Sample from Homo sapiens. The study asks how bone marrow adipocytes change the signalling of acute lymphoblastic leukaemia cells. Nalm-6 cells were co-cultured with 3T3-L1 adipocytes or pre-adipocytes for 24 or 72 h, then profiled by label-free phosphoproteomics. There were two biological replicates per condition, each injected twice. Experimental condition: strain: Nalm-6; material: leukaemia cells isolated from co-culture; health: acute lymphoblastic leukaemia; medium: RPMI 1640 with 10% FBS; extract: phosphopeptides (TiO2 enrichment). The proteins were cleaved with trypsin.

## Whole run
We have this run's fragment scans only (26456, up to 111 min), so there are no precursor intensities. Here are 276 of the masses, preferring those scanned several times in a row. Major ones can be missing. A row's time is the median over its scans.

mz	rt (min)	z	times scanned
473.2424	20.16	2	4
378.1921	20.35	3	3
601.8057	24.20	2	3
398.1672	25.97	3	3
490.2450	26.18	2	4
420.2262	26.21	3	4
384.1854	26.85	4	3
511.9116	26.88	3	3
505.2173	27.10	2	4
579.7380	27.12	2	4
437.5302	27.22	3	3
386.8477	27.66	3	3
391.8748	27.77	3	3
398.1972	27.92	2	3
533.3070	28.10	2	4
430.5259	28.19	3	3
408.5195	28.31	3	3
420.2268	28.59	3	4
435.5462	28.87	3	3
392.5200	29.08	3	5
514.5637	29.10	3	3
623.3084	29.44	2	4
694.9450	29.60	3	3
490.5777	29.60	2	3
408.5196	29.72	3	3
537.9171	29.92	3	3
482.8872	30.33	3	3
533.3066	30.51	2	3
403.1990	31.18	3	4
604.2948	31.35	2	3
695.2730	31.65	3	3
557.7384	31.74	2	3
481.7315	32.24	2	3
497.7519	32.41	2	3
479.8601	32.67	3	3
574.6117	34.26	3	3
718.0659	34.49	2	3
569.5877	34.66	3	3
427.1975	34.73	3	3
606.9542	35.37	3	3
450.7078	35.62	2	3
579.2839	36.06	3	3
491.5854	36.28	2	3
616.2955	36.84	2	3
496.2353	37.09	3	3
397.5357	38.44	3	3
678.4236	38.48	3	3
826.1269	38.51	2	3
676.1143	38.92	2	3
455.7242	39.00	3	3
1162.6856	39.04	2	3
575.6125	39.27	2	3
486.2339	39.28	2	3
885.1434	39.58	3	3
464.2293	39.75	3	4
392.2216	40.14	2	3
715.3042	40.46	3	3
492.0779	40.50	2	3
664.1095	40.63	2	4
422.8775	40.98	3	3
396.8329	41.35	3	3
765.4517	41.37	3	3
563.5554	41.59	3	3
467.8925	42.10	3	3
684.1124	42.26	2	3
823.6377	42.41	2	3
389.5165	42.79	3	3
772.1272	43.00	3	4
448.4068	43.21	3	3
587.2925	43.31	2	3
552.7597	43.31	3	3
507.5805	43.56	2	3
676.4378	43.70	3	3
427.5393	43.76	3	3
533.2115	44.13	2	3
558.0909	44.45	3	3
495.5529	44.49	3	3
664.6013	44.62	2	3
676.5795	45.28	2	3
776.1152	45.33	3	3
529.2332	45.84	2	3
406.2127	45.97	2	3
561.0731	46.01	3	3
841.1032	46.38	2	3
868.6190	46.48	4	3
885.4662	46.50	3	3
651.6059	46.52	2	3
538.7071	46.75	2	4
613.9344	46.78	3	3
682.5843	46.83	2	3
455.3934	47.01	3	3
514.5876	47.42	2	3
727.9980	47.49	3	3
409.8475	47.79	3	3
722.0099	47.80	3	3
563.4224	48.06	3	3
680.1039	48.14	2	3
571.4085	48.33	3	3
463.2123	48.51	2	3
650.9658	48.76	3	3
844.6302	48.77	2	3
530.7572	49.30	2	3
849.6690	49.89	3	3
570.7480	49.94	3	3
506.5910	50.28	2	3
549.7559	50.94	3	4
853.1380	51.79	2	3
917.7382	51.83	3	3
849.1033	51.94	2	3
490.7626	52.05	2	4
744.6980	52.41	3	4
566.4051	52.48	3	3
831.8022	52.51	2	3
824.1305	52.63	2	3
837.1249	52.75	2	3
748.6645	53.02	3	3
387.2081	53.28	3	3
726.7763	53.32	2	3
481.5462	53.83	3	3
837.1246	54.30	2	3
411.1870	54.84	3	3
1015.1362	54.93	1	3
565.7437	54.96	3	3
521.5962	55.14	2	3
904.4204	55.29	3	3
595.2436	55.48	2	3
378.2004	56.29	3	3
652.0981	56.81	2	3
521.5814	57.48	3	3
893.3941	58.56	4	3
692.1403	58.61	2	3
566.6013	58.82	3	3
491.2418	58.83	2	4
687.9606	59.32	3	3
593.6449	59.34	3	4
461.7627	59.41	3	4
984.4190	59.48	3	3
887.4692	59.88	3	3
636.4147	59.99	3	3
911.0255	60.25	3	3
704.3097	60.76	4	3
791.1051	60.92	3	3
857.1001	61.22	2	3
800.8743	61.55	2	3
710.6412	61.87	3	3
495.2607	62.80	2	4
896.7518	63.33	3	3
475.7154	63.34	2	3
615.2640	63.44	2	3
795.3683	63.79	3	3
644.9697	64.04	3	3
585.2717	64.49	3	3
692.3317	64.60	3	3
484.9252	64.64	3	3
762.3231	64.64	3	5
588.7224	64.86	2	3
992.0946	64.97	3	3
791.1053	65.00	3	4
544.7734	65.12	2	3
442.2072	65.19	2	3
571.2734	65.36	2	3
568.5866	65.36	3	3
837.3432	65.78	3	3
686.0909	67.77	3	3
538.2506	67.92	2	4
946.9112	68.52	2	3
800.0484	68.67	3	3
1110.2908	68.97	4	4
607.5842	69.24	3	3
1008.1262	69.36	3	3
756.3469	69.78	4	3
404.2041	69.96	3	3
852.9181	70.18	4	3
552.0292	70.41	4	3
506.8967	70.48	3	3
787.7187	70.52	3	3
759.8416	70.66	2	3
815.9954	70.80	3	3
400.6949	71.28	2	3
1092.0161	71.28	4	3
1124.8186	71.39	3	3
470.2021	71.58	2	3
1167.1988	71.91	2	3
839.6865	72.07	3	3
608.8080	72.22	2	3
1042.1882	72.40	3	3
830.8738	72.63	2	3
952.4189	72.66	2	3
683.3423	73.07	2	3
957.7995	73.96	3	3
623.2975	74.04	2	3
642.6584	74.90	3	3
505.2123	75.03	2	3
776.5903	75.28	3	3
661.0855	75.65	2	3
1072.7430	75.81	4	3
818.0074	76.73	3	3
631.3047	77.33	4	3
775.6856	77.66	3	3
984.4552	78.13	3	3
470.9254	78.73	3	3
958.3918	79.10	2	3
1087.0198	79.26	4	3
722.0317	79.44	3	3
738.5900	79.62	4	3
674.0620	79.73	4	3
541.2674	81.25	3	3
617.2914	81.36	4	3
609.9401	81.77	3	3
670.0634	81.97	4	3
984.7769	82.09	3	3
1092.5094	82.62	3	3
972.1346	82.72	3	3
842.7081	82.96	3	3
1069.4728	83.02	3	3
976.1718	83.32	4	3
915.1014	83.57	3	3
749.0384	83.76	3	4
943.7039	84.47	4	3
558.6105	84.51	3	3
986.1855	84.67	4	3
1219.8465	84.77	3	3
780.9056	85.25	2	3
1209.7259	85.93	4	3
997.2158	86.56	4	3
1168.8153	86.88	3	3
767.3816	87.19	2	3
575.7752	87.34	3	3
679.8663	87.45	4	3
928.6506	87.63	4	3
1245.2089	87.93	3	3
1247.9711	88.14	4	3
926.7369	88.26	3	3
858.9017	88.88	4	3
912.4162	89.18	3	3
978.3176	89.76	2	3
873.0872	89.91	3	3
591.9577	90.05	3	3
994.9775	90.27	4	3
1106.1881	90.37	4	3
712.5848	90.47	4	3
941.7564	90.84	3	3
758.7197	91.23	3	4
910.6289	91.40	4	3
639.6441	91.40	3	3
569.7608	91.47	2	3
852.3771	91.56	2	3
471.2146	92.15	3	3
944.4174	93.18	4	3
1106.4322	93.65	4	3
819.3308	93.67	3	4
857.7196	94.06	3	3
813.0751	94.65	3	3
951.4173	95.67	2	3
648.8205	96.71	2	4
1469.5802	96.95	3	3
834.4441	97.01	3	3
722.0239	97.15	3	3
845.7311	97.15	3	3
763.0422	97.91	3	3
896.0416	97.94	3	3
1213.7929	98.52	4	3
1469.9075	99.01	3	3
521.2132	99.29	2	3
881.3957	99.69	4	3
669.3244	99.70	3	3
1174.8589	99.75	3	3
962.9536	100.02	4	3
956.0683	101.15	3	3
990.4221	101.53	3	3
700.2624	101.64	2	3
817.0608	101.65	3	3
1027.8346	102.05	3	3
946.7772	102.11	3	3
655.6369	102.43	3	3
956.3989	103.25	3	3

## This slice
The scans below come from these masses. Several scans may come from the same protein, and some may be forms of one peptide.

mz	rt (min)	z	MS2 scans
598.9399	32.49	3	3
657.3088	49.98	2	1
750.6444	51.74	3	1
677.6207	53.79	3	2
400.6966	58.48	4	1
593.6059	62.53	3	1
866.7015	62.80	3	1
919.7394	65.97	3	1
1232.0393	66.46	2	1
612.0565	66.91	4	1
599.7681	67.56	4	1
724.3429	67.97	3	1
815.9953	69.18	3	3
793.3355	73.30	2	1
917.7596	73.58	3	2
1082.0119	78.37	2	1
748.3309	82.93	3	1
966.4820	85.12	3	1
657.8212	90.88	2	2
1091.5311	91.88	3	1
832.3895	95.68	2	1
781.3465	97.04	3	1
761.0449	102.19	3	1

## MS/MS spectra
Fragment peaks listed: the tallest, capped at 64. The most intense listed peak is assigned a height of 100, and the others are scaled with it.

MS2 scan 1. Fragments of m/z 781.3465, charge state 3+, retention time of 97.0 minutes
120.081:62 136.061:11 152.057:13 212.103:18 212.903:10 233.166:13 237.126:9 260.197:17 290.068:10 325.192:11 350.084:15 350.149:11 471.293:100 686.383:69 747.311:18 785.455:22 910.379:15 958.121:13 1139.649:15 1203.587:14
Suggested sequence: YS[+79.9663]SC[+57.0215]STIFLDDSTVSQPNLK
Estimated confidence: 0.25
Other candidates: YSS[+79.9663]C[+57.0215]STIFLDDSTVSQPNLK [0.25]; YSSC[+57.0215]S[+79.9663]TIFLDDSTVSQPNLK [0.20]; YSSC[+57.0215]ST[+79.9663]IFLDDSTVSQPNLK [0.15]
From: Cyclin-Y (CCNY, Q8ND76)
Fragment matches (first sequence):
120.081 62 imm. F
136.061 11 none
152.057 13 none
212.103 18 int(PN)
212.903 10 none
233.166 13 none
237.126 9 none
260.197 17 y2
290.068 10 none
325.192 11 none
350.084 15 none
350.149 11 none
471.293 100 y4
686.383 69 y6
747.311 18 none
785.455 22 y7
910.379 15 none
958.121 13 none
1139.649 15 none
1203.587 14 y11

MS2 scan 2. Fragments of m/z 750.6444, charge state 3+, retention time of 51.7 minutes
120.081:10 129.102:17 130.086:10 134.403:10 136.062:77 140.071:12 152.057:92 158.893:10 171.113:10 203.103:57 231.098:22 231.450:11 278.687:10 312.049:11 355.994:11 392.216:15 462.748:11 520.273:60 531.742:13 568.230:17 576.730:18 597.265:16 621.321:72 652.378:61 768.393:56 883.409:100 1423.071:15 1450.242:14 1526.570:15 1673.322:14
Suggested sequence: TEGTAHSSNTS[+79.9663]DVDFTGASSAK
Estimated confidence: 0.35
Other candidates: TEGTAHSS[+79.9663]NTSDVDFTGASSAK [0.20]; TEGTAHSSNT[+79.9663]SDVDFTGASSAK [0.20]; TEGTAHS[+79.9663]SNTSDVDFTGASSAK [0.15]
From: Metal-response element-binding transcription factor 2 (MTF2, Q9Y483)
Fragment matches (first sequence):
120.081 10 imm. F
129.102 17 y1-H2O
130.086 10 y1-NH3
134.403 10 none
136.062 77 none
140.071 12 none
152.057 92 none
158.893 10 none
171.113 10 none
203.103 57 a2
231.098 22 b2
231.450 11 none
278.687 10 none
312.049 11 none
355.994 11 none
392.216 15 y4
462.748 11 none
520.273 60 y6
531.742 13 none
568.230 17 none
576.730 18 none
597.265 16 b6
621.321 72 y7
652.378 61 none
768.393 56 y8
883.409 100 y9
1423.071 15 none
1450.242 14 none
1526.570 15 none
1673.322 14 none

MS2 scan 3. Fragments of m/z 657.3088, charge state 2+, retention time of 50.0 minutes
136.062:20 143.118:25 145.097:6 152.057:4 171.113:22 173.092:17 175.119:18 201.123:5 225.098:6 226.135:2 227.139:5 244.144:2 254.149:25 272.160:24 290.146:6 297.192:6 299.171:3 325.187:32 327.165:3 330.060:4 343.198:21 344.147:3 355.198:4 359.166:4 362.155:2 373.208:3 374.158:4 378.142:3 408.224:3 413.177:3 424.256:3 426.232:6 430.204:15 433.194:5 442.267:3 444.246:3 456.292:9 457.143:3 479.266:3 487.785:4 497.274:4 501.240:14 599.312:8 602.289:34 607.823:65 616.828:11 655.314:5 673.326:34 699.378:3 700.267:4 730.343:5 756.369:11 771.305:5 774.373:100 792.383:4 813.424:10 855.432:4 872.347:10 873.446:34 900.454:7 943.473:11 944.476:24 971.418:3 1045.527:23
Suggested sequence: AVTAVTATAAS[+79.9663]DR
Estimated confidence: 0.99
Other candidates: n/a
From: Hepatoma-derived growth factor-related protein 2 (HDGFL2, Q7Z4V5)
Fragment matches:
136.062 20 none
143.118 25 a2
145.097 6 int(TA-CO)
152.057 4 none
171.113 22 b2
173.092 17 int(TA)
175.119 18 y1
201.123 5 int(VT)
225.098 6 none
226.135 2 none
227.139 5 none
244.144 2 none
254.149 25 b3-H2O
272.160 24 b3
290.146 6 y2
297.192 6 none
299.171 3 none
325.187 32 b4-H2O
327.165 3 none
330.060 4 none
343.198 21 b4
344.147 3 none
355.198 4 none
359.166 4 y3-H3PO4
362.155 2 none
373.208 3 int(TAVT)
374.158 4 none
378.142 3 none
408.224 3 none
413.177 3 none
424.256 3 b5-H2O
426.232 6 none
430.204 15 y4-H3PO4
433.194 5 none
442.267 3 b5
444.246 3 none
456.292 9 none
457.143 3 y3
479.266 3 none
487.785 4 none
497.274 4 none
501.240 14 y5-H3PO4
599.312 8 none
602.289 34 y6-H3PO4
607.823 65 none
616.828 11 none
655.314 5 none
673.326 34 y7-H3PO4
699.378 3 none
700.267 4 y6
730.343 5 none
756.369 11 none
771.305 5 y7
774.373 100 y8-H3PO4
792.383 4 none
813.424 10 none
855.432 4 none
872.347 10 y8
873.446 34 y9-H3PO4
900.454 7 none
943.473 11 none
944.476 24 y10-H3PO4
971.418 3 y9
1045.527 23 y11-H3PO4

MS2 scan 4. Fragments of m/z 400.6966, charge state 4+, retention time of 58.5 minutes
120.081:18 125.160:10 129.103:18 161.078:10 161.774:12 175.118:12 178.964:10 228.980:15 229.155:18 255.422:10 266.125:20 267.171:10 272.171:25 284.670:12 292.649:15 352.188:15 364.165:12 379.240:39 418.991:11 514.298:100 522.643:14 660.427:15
Suggested sequence: HQPST[+79.9663]PDPFLKPR
Estimated confidence: 0.60
Other candidates: HQPS[+79.9663]TPDPFLKPR [0.25]
From: Histone-lysine N-methyltransferase 2D (KMT2D, O14686)
Fragment matches (first sequence):
120.081 18 imm. F
125.160 10 none
129.103 18 none
161.078 10 none
161.774 12 none
175.118 12 y1
178.964 10 none
228.980 15 none
229.155 18 none
255.422 10 none
266.125 20 b2
267.171 10 none
272.171 25 y2
284.670 12 none
292.649 15 none
352.188 15 none
364.165 12 none
379.240 39 y6++
418.991 11 none
514.298 100 none
522.643 14 none
660.427 15 y5

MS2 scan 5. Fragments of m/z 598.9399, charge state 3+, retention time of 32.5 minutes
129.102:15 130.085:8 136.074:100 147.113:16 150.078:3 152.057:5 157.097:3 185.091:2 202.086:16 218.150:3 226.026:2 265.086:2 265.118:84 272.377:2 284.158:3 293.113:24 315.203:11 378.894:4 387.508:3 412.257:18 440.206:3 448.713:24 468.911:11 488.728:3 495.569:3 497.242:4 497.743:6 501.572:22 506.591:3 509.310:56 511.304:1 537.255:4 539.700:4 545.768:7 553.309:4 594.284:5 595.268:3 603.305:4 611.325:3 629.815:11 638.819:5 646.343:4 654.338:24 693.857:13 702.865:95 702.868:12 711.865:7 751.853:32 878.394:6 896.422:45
Suggested sequence: YEPSDKDRQS[+79.9663]PPPAK
Estimated confidence: 0.98
Other candidates: n/a
From: Zinc finger CCCH domain-containing protein 18 (ZC3H18, Q86VM9)
Fragment matches:
129.102 15 y1-H2O
130.085 8 y1-NH3
136.074 100 imm. Y
147.113 16 y1
150.078 3 none
152.057 5 none
157.097 3 int(PS-CO)
185.091 2 int(PS)
202.086 16 none
218.150 3 y2
226.026 2 none
265.086 2 none
265.118 84 a2
272.377 2 none
284.158 3 none
293.113 24 b2
315.203 11 y3
378.894 4 none
387.508 3 none
412.257 18 y4
440.206 3 none
448.713 24 none
468.911 11 none
488.728 3 none
495.569 3 none
497.242 4 none
497.743 6 none
501.572 22 y13+++
506.591 3 none
509.310 56 y5
511.304 1 none
537.255 4 none
539.700 4 none
545.768 7 none
553.309 4 y10-H3PO4++
594.284 5 none
595.268 3 none
603.305 4 none
611.325 3 none
629.815 11 none
638.819 5 none
646.343 4 none
654.338 24 y12-H3PO4++
693.857 13 none
702.865 95 y13-H3PO4++
702.868 12 none
711.865 7 none
751.853 32 y13++
878.394 6 none
896.422 45 none

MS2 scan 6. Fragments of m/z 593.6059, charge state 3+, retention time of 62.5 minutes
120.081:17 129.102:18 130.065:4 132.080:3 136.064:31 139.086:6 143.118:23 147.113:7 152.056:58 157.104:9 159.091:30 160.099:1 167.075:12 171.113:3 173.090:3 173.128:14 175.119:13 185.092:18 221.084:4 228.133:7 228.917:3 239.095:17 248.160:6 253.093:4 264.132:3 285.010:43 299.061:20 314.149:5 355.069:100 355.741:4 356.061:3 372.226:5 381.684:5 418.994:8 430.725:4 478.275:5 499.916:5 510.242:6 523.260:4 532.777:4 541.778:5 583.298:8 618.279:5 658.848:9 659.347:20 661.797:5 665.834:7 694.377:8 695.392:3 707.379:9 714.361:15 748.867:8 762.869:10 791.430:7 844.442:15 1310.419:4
Suggested sequence: SPS[+79.9663]PFTHTHLAQGYR
Estimated confidence: 0.98
Other candidates: n/a
From: Breast cancer type 1 susceptibility protein (BRCA1, P38398)
Fragment matches:
120.081 17 imm. F
129.102 18 none
130.065 4 none
132.080 3 none
136.064 31 none
139.086 6 none
143.118 23 none
147.113 7 none
152.056 58 none
157.104 9 none
159.091 30 none
160.099 1 none
167.075 12 none
171.113 3 none
173.090 3 none
173.128 14 none
175.119 13 y1
185.092 18 b2
221.084 4 none
228.133 7 none
228.917 3 none
239.095 17 none
248.160 6 none
253.093 4 none
264.132 3 none
285.010 43 none
299.061 20 none
314.149 5 none
355.069 100 none
355.741 4 none
356.061 3 none
372.226 5 none
381.684 5 none
418.994 8 none
430.725 4 none
478.275 5 none
499.916 5 none
510.242 6 none
523.260 4 y4
532.777 4 y9-H2O++
541.778 5 y9++
583.298 8 y10-H2O++
618.279 5 none
658.848 9 none
659.347 20 none
661.797 5 none
665.834 7 y11++
694.377 8 none
695.392 3 none
707.379 9 y6
714.361 15 y12++
748.867 8 y13-H3PO4++
762.869 10 none
791.430 7 none
844.442 15 y7
1310.419 4 none

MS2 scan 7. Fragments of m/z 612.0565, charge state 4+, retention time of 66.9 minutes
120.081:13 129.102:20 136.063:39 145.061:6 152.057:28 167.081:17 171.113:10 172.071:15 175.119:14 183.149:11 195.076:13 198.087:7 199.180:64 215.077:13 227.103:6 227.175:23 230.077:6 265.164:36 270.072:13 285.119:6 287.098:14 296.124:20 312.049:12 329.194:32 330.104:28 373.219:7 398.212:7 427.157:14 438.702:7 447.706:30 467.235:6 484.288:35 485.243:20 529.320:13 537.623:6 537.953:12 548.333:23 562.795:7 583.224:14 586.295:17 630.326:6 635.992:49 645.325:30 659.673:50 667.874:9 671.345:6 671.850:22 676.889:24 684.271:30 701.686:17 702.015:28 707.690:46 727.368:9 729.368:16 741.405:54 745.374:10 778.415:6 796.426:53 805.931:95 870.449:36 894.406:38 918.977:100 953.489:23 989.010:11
Suggested sequence: ILGSAS[+79.9663]PEEEQEKPILDRPTR
Estimated confidence: 0.95
Other candidates: n/a
From: SUZ RNA-binding domain-containing (SZRD1, Q7Z422)
Fragment matches:
120.081 13 none
129.102 20 none
136.063 39 none
145.061 6 none
152.057 28 none
167.081 17 none
171.113 10 none
172.071 15 none
175.119 14 y1
183.149 11 none
195.076 13 none
198.087 7 none
199.180 64 a2
215.077 13 none
227.103 6 none
227.175 23 b2
230.077 6 none
265.164 36 y4++
270.072 13 none
285.119 6 none
287.098 14 none
296.124 20 none
312.049 12 none
329.194 32 none
330.104 28 none
373.219 7 y3
398.212 7 none
427.157 14 none
438.702 7 none
447.706 30 none
467.235 6 none
484.288 35 y8++
485.243 20 none
529.320 13 y4
537.623 6 y13+++
537.953 12 none
548.333 23 y9++
562.795 7 none
583.224 14 none
586.295 17 none
630.326 6 none
635.992 49 none
645.325 30 none
659.673 50 none
667.874 9 y11-H2O++
671.345 6 none
671.850 22 none
676.889 24 y11++
684.271 30 none
701.686 17 none
702.015 28 none
707.690 46 none
727.368 9 none
729.368 16 none
741.405 54 y12++
745.374 10 none
778.415 6 none
796.426 53 none
805.931 95 y13++
870.449 36 y14++
894.406 38 none
918.977 100 y15++
953.489 23 y16-H3PO4++
989.010 11 y17-H3PO4++

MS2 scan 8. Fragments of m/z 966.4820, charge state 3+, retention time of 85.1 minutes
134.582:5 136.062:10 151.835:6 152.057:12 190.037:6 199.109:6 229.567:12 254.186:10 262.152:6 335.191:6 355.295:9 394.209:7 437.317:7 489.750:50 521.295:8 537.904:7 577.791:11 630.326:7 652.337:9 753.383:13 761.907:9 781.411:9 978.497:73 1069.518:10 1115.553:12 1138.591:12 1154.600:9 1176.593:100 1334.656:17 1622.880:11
Suggested sequence: LSVGSVTSRPST[+79.9663]PTLGTPTPQTMSVSTK
Estimated confidence: 0.25
Other candidates: LSVGS[+79.9663]VTSRPSTPTLGTPTPQTMSVSTK [0.15]; LS[+79.9663]VGSVTSRPSTPTLGTPTPQTMSVSTK [0.15]; LSVGSVTSRPS[+79.9663]TPTLGTPTPQTMSVSTK [0.10]
From: Transcription initiation factor TFIID subunit 9 (TAF9, Q16594), if the peptide is right
Fragment matches (first sequence):
134.582 5 none
136.062 10 none
151.835 6 none
152.057 12 none
190.037 6 none
199.109 6 int(PT)
229.567 12 none
254.186 10 none
262.152 6 none
335.191 6 y3
355.295 9 none
394.209 7 none
437.317 7 none
489.750 50 y9++
521.295 8 y5
537.904 7 none
577.791 11 none
630.326 7 y12-H2O++
652.337 9 y6
753.383 13 y7
761.907 9 b16-H3PO4++
781.411 9 none
978.497 73 y9
1069.518 10 none
1115.553 12 none
1138.591 12 none
1154.600 9 b12-H3PO4
1176.593 100 y11
1334.656 17 y13
1622.880 11 none

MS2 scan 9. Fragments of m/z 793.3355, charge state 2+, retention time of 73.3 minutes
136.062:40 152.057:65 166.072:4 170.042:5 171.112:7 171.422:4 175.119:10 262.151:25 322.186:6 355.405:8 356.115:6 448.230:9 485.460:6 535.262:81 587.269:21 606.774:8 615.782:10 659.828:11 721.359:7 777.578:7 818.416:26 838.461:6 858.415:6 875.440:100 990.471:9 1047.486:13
Suggested sequence: LGSGGS[+79.9663]GDGPSVSWSR
Estimated confidence: 0.90
Other candidates: LGS[+79.9663]GGSGDGPSVSWSR [0.10]
From: Centrosomal protein CCDC61 (CCDC61, Q9Y6R9)
Fragment matches (first sequence):
136.062 40 none
152.057 65 none
166.072 4 none
170.042 5 none
171.112 7 b2
171.422 4 none
175.119 10 y1
262.151 25 y2
322.186 6 none
355.405 8 none
356.115 6 none
448.230 9 y3
485.460 6 none
535.262 81 y4
587.269 21 y12-H3PO4++
606.774 8 none
615.782 10 y13-H3PO4++
659.828 11 none
721.359 7 y6
777.578 7 none
818.416 26 y7
838.461 6 none
858.415 6 y8-NH3
875.440 100 y8
990.471 9 y9
1047.486 13 y10

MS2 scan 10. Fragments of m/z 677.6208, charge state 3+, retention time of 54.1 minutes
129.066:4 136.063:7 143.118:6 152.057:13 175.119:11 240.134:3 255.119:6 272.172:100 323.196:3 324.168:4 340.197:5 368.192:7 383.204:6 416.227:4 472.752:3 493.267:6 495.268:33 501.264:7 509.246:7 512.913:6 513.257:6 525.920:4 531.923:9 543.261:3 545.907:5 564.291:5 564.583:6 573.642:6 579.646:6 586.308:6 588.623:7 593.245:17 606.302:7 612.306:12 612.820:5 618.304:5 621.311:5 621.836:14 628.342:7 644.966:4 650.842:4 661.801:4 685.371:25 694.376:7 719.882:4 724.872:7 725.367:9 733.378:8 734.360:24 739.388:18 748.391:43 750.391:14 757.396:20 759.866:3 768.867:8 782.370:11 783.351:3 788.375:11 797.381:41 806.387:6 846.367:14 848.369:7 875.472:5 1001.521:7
Suggested sequence: AGLGS[+79.9663]PERPPKTS[+79.9663]PGS[+79.9663]PR
Estimated confidence: 0.85
Other candidates: AGLGS[+79.9663]PERPPKT[+79.9663]SPGS[+79.9663]PR [0.10]
From: Coiled-coil domain-containing protein 86 (CCDC86, Q9H6F5)
Fragment matches (first sequence):
129.066 4 b2
136.063 7 none
143.118 6 none
152.057 13 none
175.119 11 y1
240.134 3 none
255.119 6 none
272.172 100 y2
323.196 3 none
324.168 4 none
340.197 5 none
368.192 7 b5-H3PO4
383.204 6 int(PER)
416.227 4 none
472.752 3 b10-H3PO4++
493.267 6 none
495.268 33 y5-H3PO4
501.264 7 none
509.246 7 none
512.913 6 none
513.257 6 none
525.920 4 none
531.923 9 none
543.261 3 y10-H3PO4++
545.907 5 none
564.291 5 none
564.583 6 none
573.642 6 none
579.646 6 none
586.308 6 none
588.623 7 none
593.245 17 y5
606.302 7 none
612.306 12 none
612.820 5 none
618.304 5 none
621.311 5 y11-H3PO4++
621.836 14 none
628.342 7 none
644.966 4 parent-H3PO4+++
650.842 4 none
661.801 4 none
685.371 25 none
694.376 7 none
719.882 4 none
724.872 7 none
725.367 9 none
733.378 8 none
734.360 24 y13-H3PO4++
739.388 18 none
748.391 43 none
750.391 14 b8-H3PO4
757.396 20 none
759.866 3 none
768.867 8 none
782.370 11 none
783.351 3 y13++
788.375 11 none
797.381 41 none
806.387 6 none
846.367 14 y15-H3PO4++
848.369 7 b8
875.472 5 none
1001.521 7 none

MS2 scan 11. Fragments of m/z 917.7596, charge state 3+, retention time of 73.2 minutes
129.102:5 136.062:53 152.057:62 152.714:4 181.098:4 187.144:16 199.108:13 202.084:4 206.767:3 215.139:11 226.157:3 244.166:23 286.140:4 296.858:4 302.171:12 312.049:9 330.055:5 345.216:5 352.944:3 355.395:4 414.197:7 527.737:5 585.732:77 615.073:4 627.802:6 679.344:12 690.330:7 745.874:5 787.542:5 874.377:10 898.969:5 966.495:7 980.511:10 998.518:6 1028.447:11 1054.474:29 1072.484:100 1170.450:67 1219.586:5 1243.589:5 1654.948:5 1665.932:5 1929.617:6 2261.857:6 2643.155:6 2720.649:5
Suggested sequence: TLSPTPASATAPTSQGIPTS[+79.9663]DEESTPK
Estimated confidence: 0.70
Other candidates: TLSPTPASATAPTSQGIPT[+79.9663]SDEESTPK [0.10]; TLSPTPASATAPTSQGIPTSDEES[+79.9663]TPK [0.05]
From: Inner centromere protein (INCENP, Q9NQS7)
Fragment matches (first sequence):
129.102 5 y1-H2O
136.062 53 none
152.057 62 none
152.714 4 none
181.098 4 int(PT-H2O)
187.144 16 a2
199.108 13 int(PT)
202.084 4 none
206.767 3 none
215.139 11 b2
226.157 3 y2-H2O
244.166 23 y2
286.140 4 int(SPT)
296.858 4 none
302.171 12 b3
312.049 9 none
330.055 5 none
345.216 5 y3
352.944 3 none
355.395 4 none
414.197 7 int(PTSQ)
527.737 5 none
585.732 77 y10++
615.073 4 none
627.802 6 none
679.344 12 none
690.330 7 y6
745.874 5 none
787.542 5 none
874.377 10 y8-H3PO4
898.969 5 none
966.495 7 none
980.511 10 b11-H2O
998.518 6 b11
1028.447 11 none
1054.474 29 none
1072.484 100 y10-H3PO4
1170.450 67 y10
1219.586 5 none
1243.589 5 none
1654.948 5 none
1665.932 5 none
1929.617 6 none
2261.857 6 none
2643.155 6 none
2720.649 5 none

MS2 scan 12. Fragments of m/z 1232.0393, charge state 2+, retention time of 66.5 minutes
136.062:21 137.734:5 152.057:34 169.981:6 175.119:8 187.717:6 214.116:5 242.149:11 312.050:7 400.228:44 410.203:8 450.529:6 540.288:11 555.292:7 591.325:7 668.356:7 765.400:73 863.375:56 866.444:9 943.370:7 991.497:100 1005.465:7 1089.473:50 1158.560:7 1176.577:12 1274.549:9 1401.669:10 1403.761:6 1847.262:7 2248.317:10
Suggested sequence: LQQGAGLES[+79.9663]PQGQPEPGAAS[+79.9663]PQR
Estimated confidence: 0.90
Other candidates: n/a
From: Coiled-coil domain-containing protein 86 (CCDC86, Q9H6F5)
Fragment matches:
136.062 21 none
137.734 5 none
152.057 34 none
169.981 6 none
175.119 8 y1
187.717 6 none
214.116 5 none
242.149 11 b2
312.050 7 none
400.228 44 y3
410.203 8 b4-NH3
450.529 6 none
540.288 11 y5-H3PO4
555.292 7 b6
591.325 7 none
668.356 7 none
765.400 73 y8-H3PO4
863.375 56 y8
866.444 9 none
943.370 7 none
991.497 100 y10-H3PO4
1005.465 7 none
1089.473 50 y10
1158.560 7 none
1176.577 12 y12-H3PO4
1274.549 9 y12
1401.669 10 none
1403.761 6 none
1847.262 7 none
2248.317 10 none

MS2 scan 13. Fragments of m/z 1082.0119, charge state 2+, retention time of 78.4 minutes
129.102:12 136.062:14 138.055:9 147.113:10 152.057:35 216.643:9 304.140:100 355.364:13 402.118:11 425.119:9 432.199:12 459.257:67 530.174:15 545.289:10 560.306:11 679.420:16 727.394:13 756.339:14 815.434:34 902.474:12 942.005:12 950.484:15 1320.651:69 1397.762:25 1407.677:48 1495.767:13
Suggested sequence: S[+79.9663]PHQLLSPSSFSPSATPSQK
Estimated confidence: 0.99
Other candidates: n/a
From: DNA polymerase alpha subunit B (POLA2, Q14181)
Fragment matches:
129.102 12 y1-H2O
136.062 14 none
138.055 9 none
147.113 10 y1
152.057 35 none
216.643 9 none
304.140 100 b3-H3PO4
355.364 13 none
402.118 11 b3
425.119 9 none
432.199 12 b4-H3PO4
459.257 67 y4
530.174 15 b4
545.289 10 b5-H3PO4
560.306 11 y5
679.420 16 none
727.394 13 none
756.339 14 b6
815.434 34 y8
902.474 12 y9
942.005 12 none
950.484 15 none
1320.651 69 y13
1397.762 25 none
1407.677 48 y14
1495.767 13 none

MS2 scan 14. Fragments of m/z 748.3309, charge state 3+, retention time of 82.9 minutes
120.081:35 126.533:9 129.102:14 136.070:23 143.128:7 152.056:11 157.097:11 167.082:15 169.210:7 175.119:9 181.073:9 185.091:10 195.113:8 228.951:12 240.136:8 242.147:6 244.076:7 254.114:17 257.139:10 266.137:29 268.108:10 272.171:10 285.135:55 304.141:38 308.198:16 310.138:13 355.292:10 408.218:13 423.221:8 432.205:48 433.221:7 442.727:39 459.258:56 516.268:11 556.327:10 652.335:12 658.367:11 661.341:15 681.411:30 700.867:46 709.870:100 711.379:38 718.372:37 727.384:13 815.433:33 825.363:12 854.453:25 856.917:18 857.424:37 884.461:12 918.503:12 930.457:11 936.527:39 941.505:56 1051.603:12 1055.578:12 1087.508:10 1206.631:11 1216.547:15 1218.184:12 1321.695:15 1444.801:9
Suggested sequence: S[+79.9663]PHQLLSPSSFS[+79.9663]PSATPSQK
Estimated confidence: 0.50
Other candidates: S[+79.9663]PHQLLS[+79.9663]PSSFSPSATPSQK [0.45]
From: DNA polymerase alpha subunit B (POLA2, Q14181)
Fragment matches (first sequence):
120.081 35 imm. F
126.533 9 none
129.102 14 y1-H2O
136.070 23 none
143.128 7 none
152.056 11 none
157.097 11 none
167.082 15 b2-H3PO4
169.210 7 none
175.119 9 none
181.073 9 none
185.091 10 none
195.113 8 none
228.951 12 none
240.136 8 none
242.147 6 none
244.076 7 none
254.114 17 none
257.139 10 none
266.137 29 none
268.108 10 none
272.171 10 none
285.135 55 none
304.141 38 b3-H3PO4
308.198 16 none
310.138 13 none
355.292 10 none
408.218 13 y8++
423.221 8 none
432.205 48 b4-H3PO4
433.221 7 none
442.727 39 y9-H3PO4++
459.258 56 y4
516.268 11 y10-H3PO4++
556.327 10 none
652.335 12 none
658.367 11 b6-H3PO4
661.341 15 none
681.411 30 none
700.867 46 none
709.870 100 none
711.379 38 none
718.372 37 y7
727.384 13 none
815.433 33 y8
825.363 12 b7-H2O
854.453 25 none
856.917 18 none
857.424 37 y16++
884.461 12 y9-H3PO4
918.503 12 none
930.457 11 none
936.527 39 none
941.505 56 none
1051.603 12 none
1055.578 12 none
1087.508 10 none
1206.631 11 none
1216.547 15 y11
1218.184 12 none
1321.695 15 none
1444.801 9 none

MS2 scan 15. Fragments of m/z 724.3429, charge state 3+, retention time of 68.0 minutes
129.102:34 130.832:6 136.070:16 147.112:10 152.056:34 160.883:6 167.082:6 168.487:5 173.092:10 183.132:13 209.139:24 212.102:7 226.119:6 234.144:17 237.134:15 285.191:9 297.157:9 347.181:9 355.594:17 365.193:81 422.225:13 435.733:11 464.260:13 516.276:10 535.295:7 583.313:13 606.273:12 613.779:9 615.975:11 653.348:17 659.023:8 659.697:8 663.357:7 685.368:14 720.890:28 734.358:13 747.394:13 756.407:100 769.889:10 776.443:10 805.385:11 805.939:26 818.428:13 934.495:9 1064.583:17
Suggested sequence: LNHVAAGLVS[+79.9663]PSLKS[+79.9663]DTSSK
Estimated confidence: 0.85
Other candidates: LNHVAAGLVS[+79.9663]PS[+79.9663]LKSDTSSK [0.05]
From: Serine/arginine-rich splicing factor 11 (SRSF11, Q05519)
Fragment matches (first sequence):
129.102 34 y1-H2O
130.832 6 none
136.070 16 none
147.112 10 y1
152.056 34 none
160.883 6 none
167.082 6 none
168.487 5 none
173.092 10 none
183.132 13 none
209.139 24 none
212.102 7 none
226.119 6 none
234.144 17 y2
237.134 15 none
285.191 9 none
297.157 9 none
347.181 9 b3-H2O
355.594 17 none
365.193 81 b3
422.225 13 y4
435.733 11 none
464.260 13 b4
516.276 10 y10-H3PO4++
535.295 7 b5
583.313 13 none
606.273 12 y6-H3PO4
613.779 9 none
615.975 11 none
653.348 17 none
659.023 8 none
659.697 8 none
663.357 7 b7
685.368 14 none
720.890 28 none
734.358 13 y7-H3PO4
747.394 13 none
756.407 100 none
769.889 10 none
776.443 10 b8
805.385 11 y16-H3PO4++
805.939 26 none
818.428 13 none
934.495 9 y9-H3PO4
1064.583 17 none

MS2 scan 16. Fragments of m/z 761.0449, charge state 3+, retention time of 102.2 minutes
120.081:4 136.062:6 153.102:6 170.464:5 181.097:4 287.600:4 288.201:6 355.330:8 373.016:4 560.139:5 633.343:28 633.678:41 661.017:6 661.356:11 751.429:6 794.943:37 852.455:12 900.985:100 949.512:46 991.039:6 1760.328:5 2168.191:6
Suggested sequence: TTT[+79.9663]PPDSGVLFEGLGISTRPR
Estimated confidence: 0.70
Other candidates: T[+79.9663]TTPPDSGVLFEGLGISTRPR [0.10]; TT[+79.9663]TPPDSGVLFEGLGISTRPR [0.10]
From: E3 ubiquitin-protein ligase Topors (TOPORS, Q9NS56)
Fragment matches (first sequence):
120.081 4 imm. F
136.062 6 none
153.102 6 none
170.464 5 none
181.097 4 none
287.600 4 none
288.201 6 none
355.330 8 none
373.016 4 none
560.139 5 none
633.343 28 y18+++
633.678 41 y18+++ isotope
661.017 6 none
661.356 11 none
751.429 6 y14++
794.943 37 y15++
852.455 12 y16++
900.985 100 y17++
949.512 46 y18++
991.039 6 none
1760.328 5 none
2168.191 6 none

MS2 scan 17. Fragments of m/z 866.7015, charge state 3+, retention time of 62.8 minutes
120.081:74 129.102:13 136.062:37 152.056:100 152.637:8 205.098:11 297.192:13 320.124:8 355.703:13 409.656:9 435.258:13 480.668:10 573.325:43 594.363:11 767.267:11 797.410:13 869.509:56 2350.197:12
Suggested sequence: FGDSSDS[+79.9663]DNGFSSTGSTPAKPTVEK
Estimated confidence: 0.20
Other candidates: FGDSS[+79.9663]DSDNGFSSTGSTPAKPTVEK [0.15]; FGDS[+79.9663]SDSDNGFSSTGSTPAKPTVEK [0.15]
From: m7GpppN-mRNA hydrolase (DCP2, Q8IU60), if the peptide is right
Fragment matches (first sequence):
120.081 74 imm. F
129.102 13 y1-H2O
136.062 37 none
152.056 100 none
152.637 8 none
205.098 11 b2
297.192 13 int(PAK)
320.124 8 b3
355.703 13 none
409.656 9 none
435.258 13 y8++
480.668 10 none
573.325 43 y5
594.363 11 int(PAKPTV)
767.267 11 none
797.410 13 y16++
869.509 56 y8
2350.197 12 none

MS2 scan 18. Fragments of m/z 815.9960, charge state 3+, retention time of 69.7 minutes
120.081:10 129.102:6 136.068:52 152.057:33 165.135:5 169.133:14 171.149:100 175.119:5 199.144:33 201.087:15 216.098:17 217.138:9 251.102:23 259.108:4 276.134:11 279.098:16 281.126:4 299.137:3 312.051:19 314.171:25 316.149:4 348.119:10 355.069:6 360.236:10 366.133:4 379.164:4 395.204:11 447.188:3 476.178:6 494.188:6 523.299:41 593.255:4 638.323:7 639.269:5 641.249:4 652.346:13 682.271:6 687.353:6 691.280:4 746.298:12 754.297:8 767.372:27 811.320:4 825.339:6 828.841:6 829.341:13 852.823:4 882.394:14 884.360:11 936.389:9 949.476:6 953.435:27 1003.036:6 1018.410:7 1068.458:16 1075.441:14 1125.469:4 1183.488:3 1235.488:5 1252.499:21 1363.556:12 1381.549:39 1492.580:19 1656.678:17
Suggested sequence: not identified

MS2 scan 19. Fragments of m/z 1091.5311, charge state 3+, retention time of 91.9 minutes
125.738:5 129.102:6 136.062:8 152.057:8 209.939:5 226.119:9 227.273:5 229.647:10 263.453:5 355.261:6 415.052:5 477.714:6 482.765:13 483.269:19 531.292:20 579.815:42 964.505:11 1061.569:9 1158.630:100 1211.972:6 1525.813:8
Suggested sequence: TVC[+57.0215]GS[+79.9663]PLAAQPSPSAELPQAAPPPPGSPSLPGR as its M+1 isotope
Estimated confidence: 0.25
Other candidates: TVC[+57.0215]GSPLAAQPS[+79.9663]PSAELPQAAPPPPGSPSLPGR as its M+1 isotope [0.20]
From: Myocardin-related transcription factor A (MRTFA, Q969V6), if the peptide is right
Fragment matches (first sequence):
125.738 5 none
129.102 6 none
136.062 8 none
152.057 8 none
209.939 5 none
226.119 9 int(QP)
227.273 5 none
229.647 10 none
263.453 5 none
355.261 6 none
415.052 5 none
477.714 6 none
482.765 13 y10++
483.269 19 y10++ isotope
531.292 20 y11++
579.815 42 y12++
964.505 11 none
1061.569 9 y11
1158.630 100 y12
1211.972 6 none
1525.813 8 y16

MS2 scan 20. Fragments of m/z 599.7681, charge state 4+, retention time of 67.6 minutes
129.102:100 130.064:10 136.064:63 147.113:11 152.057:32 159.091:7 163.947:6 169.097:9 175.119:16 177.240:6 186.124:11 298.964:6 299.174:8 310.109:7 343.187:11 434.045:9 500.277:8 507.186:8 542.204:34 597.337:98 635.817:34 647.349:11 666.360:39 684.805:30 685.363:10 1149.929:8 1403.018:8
Suggested sequence: GKPPS[+79.9663]PTPWSGSNMKS[+79.9663]PPVER
Estimated confidence: 0.55
Other candidates: GKPPSPT[+79.9663]PWSGSNMKS[+79.9663]PPVER [0.30]
From: Centrosomal protein CCDC61 (CCDC61, Q9Y6R9)
Fragment matches (first sequence):
129.102 100 none
130.064 10 none
136.064 63 none
147.113 11 none
152.057 32 none
159.091 7 imm. W
163.947 6 none
169.097 9 b2-NH3
175.119 16 y1
177.240 6 none
186.124 11 b2
298.964 6 none
299.174 8 y5++
310.109 7 none
343.187 11 none
434.045 9 none
500.277 8 none
507.186 8 none
542.204 34 none
597.337 98 y5
635.817 34 y12-H3PO4++
647.349 11 b7-H3PO4
666.360 39 y6-H3PO4
684.805 30 y12++
685.363 10 none
1149.929 8 none
1403.018 8 none

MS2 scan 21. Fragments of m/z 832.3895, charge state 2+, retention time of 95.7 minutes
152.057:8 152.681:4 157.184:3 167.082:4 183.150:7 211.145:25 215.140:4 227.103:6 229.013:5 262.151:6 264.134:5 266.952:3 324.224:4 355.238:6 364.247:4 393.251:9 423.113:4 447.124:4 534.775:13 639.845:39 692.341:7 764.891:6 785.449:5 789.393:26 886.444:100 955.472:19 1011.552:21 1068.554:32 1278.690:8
Suggested sequence: ASEPLLS[+79.9663]PPPFGESR
Estimated confidence: 0.99
Other candidates: n/a
From: Histone-lysine N-methyltransferase 2D (KMT2D, O14686)
Fragment matches:
152.057 8 none
152.681 4 none
157.184 3 none
167.082 4 none
183.150 7 int(PL-CO)
211.145 25 int(PL)
215.140 4 none
227.103 6 int(EP)
229.013 5 none
262.151 6 y2
264.134 5 none
266.952 3 none
324.224 4 none
355.238 6 none
364.247 4 none
393.251 9 none
423.113 4 none
447.124 4 none
534.775 13 y10-H3PO4++
639.845 39 y12-H3PO4++
692.341 7 y6
764.891 6 none
785.449 5 none
789.393 26 y7
886.444 100 y8
955.472 19 y9-H3PO4
1011.552 21 none
1068.554 32 y10-H3PO4
1278.690 8 y12-H3PO4

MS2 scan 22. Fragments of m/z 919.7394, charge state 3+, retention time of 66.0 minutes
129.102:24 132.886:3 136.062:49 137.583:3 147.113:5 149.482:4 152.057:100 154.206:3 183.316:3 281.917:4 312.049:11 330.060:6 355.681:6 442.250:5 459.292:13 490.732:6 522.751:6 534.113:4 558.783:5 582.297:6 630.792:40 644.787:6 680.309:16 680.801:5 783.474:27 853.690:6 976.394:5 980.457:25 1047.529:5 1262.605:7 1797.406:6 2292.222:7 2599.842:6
Suggested sequence: TDSQSVRHS[+79.9663]PIAPSS[+79.9663]PS[+79.9663]PQVLAQK
Estimated confidence: 0.25
Other candidates: T[+79.9663]DSQSVRHSPIAPSS[+79.9663]PS[+79.9663]PQVLAQK [0.25]; TDS[+79.9663]QSVRHSPIAPSS[+79.9663]PS[+79.9663]PQVLAQK [0.15]; TDSQS[+79.9663]VRHSPIAPSS[+79.9663]PS[+79.9663]PQVLAQK [0.10]
From: Inner centromere protein (INCENP, Q9NQS7), if the peptide is right
Fragment matches (first sequence):
129.102 24 y1-H2O
132.886 3 none
136.062 49 none
137.583 3 none
147.113 5 y1
149.482 4 none
152.057 100 none
154.206 3 none
183.316 3 none
281.917 4 none
312.049 11 none
330.060 6 none
355.681 6 none
442.250 5 none
459.292 13 y4
490.732 6 b9-H3PO4++
522.751 6 none
534.113 4 none
558.783 5 y10-H3PO4++
582.297 6 none
630.792 40 none
644.787 6 b11++
680.309 16 b12++
680.801 5 none
783.474 27 y7
853.690 6 none
976.394 5 none
980.457 25 b9-H3PO4
1047.529 5 y9
1262.605 7 none
1797.406 6 none
2292.222 7 none
2599.842 6 none

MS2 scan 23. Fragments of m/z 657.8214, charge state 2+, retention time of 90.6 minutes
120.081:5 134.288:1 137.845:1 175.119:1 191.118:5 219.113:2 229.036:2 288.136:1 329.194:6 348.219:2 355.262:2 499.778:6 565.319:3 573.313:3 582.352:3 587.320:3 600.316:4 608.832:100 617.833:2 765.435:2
Suggested sequence: AFS[+79.9663]FSLPRPGR
Estimated confidence: 0.95
Other candidates: AFSFS[+79.9663]LPRPGR [0.05]
From: RAS guanyl-releasing protein 2 (RASGRP2, Q7LDG7)
Fragment matches (first sequence):
120.081 5 imm. F
134.288 1 none
137.845 1 none
175.119 1 y1
191.118 5 a2
219.113 2 b2
229.036 2 none
288.136 1 b3-H3PO4
329.194 6 y3
348.219 2 y6++
355.262 2 none
499.778 6 y9-H3PO4++
565.319 3 y5-NH3
573.313 3 y10-H3PO4++
582.352 3 y5
587.320 3 none
600.316 4 none
608.832 100 parent-H3PO4++
617.833 2 none
765.435 2 y7-NH3

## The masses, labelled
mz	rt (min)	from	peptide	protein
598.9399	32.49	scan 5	YEPSDKDRQS[+79.9663]PPPAK	ZC3H18
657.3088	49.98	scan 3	AVTAVTATAAS[+79.9663]DR	HDGFL2
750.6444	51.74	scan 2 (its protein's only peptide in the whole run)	TEGTAHSSNTS[+79.9663]DVDFTGASSAK (site uncertain)	MTF2 (rests on one peptide)
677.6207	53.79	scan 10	AGLGS[+79.9663]PERPPKTS[+79.9663]PGS[+79.9663]PR (site uncertain)	CCDC86
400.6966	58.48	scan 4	HQPST[+79.9663]PDPFLKPR (site uncertain)	KMT2D
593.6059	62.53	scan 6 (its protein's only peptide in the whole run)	SPS[+79.9663]PFTHTHLAQGYR	BRCA1 (rests on one peptide)
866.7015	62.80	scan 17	FGDSSDS[+79.9663]DNGFSSTGSTPAKPTVEK (only a guess)	DCP2, if the peptide is right
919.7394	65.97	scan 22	TDSQSVRHS[+79.9663]PIAPSS[+79.9663]PS[+79.9663]PQVLAQK (only a guess)	INCENP, if the peptide is right
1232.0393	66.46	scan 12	LQQGAGLES[+79.9663]PQGQPEPGAAS[+79.9663]PQR	CCDC86
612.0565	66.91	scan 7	ILGSAS[+79.9663]PEEEQEKPILDRPTR	SZRD1
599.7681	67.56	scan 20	GKPPS[+79.9663]PTPWSGSNMKS[+79.9663]PPVER (site uncertain)	CCDC61
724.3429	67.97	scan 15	LNHVAAGLVS[+79.9663]PSLKS[+79.9663]DTSSK (site uncertain)	SRSF11
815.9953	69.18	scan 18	unassigned	-
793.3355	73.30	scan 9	LGSGGS[+79.9663]GDGPSVSWSR (site uncertain)	CCDC61
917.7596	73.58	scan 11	TLSPTPASATAPTSQGIPTS[+79.9663]DEESTPK (site uncertain)	INCENP
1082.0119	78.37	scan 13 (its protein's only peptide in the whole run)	S[+79.9663]PHQLLSPSSFSPSATPSQK	POLA2 (rests on one peptide)
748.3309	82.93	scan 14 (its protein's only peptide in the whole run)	S[+79.9663]PHQLLSPSSFS[+79.9663]PSATPSQK (site uncertain)	POLA2 (rests on one peptide)
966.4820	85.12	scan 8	LSVGSVTSRPST[+79.9663]PTLGTPTPQTMSVSTK (only a guess)	TAF9, if the peptide is right
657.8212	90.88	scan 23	AFS[+79.9663]FSLPRPGR (site uncertain)	RASGRP2
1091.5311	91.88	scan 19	TVC[+57.0215]GS[+79.9663]PLAAQPSPSAELPQAAPPPPGSPSLPGR as its M+1 isotope (only a guess)	MRTFA, if the peptide is right
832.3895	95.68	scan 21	ASEPLLS[+79.9663]PPPFGESR	KMT2D
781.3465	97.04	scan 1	YS[+79.9663]SC[+57.0215]STIFLDDSTVSQPNLK (site uncertain)	CCNY
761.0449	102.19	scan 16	TTT[+79.9663]PPDSGVLFEGLGISTRPR (site uncertain)	TOPORS

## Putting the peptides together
- Scans 4 and 21: 2 peptides of Histone-lysine N-methyltransferase 2D (KMT2D, O14686). These scans cover residues 2236-2248 and 2268-2282 of its 5537 residues.
- Scans 9 and 20: 2 peptides of Centrosomal protein CCDC61 (CCDC61, Q9Y6R9). These scans cover residues 371-386 and 443-463 of its 512 residues.
- Scans 10 and 12: 2 peptides of Coiled-coil domain-containing protein 86 (CCDC86, Q9H6F5). These scans cover residues 54-94 of its 360 residues.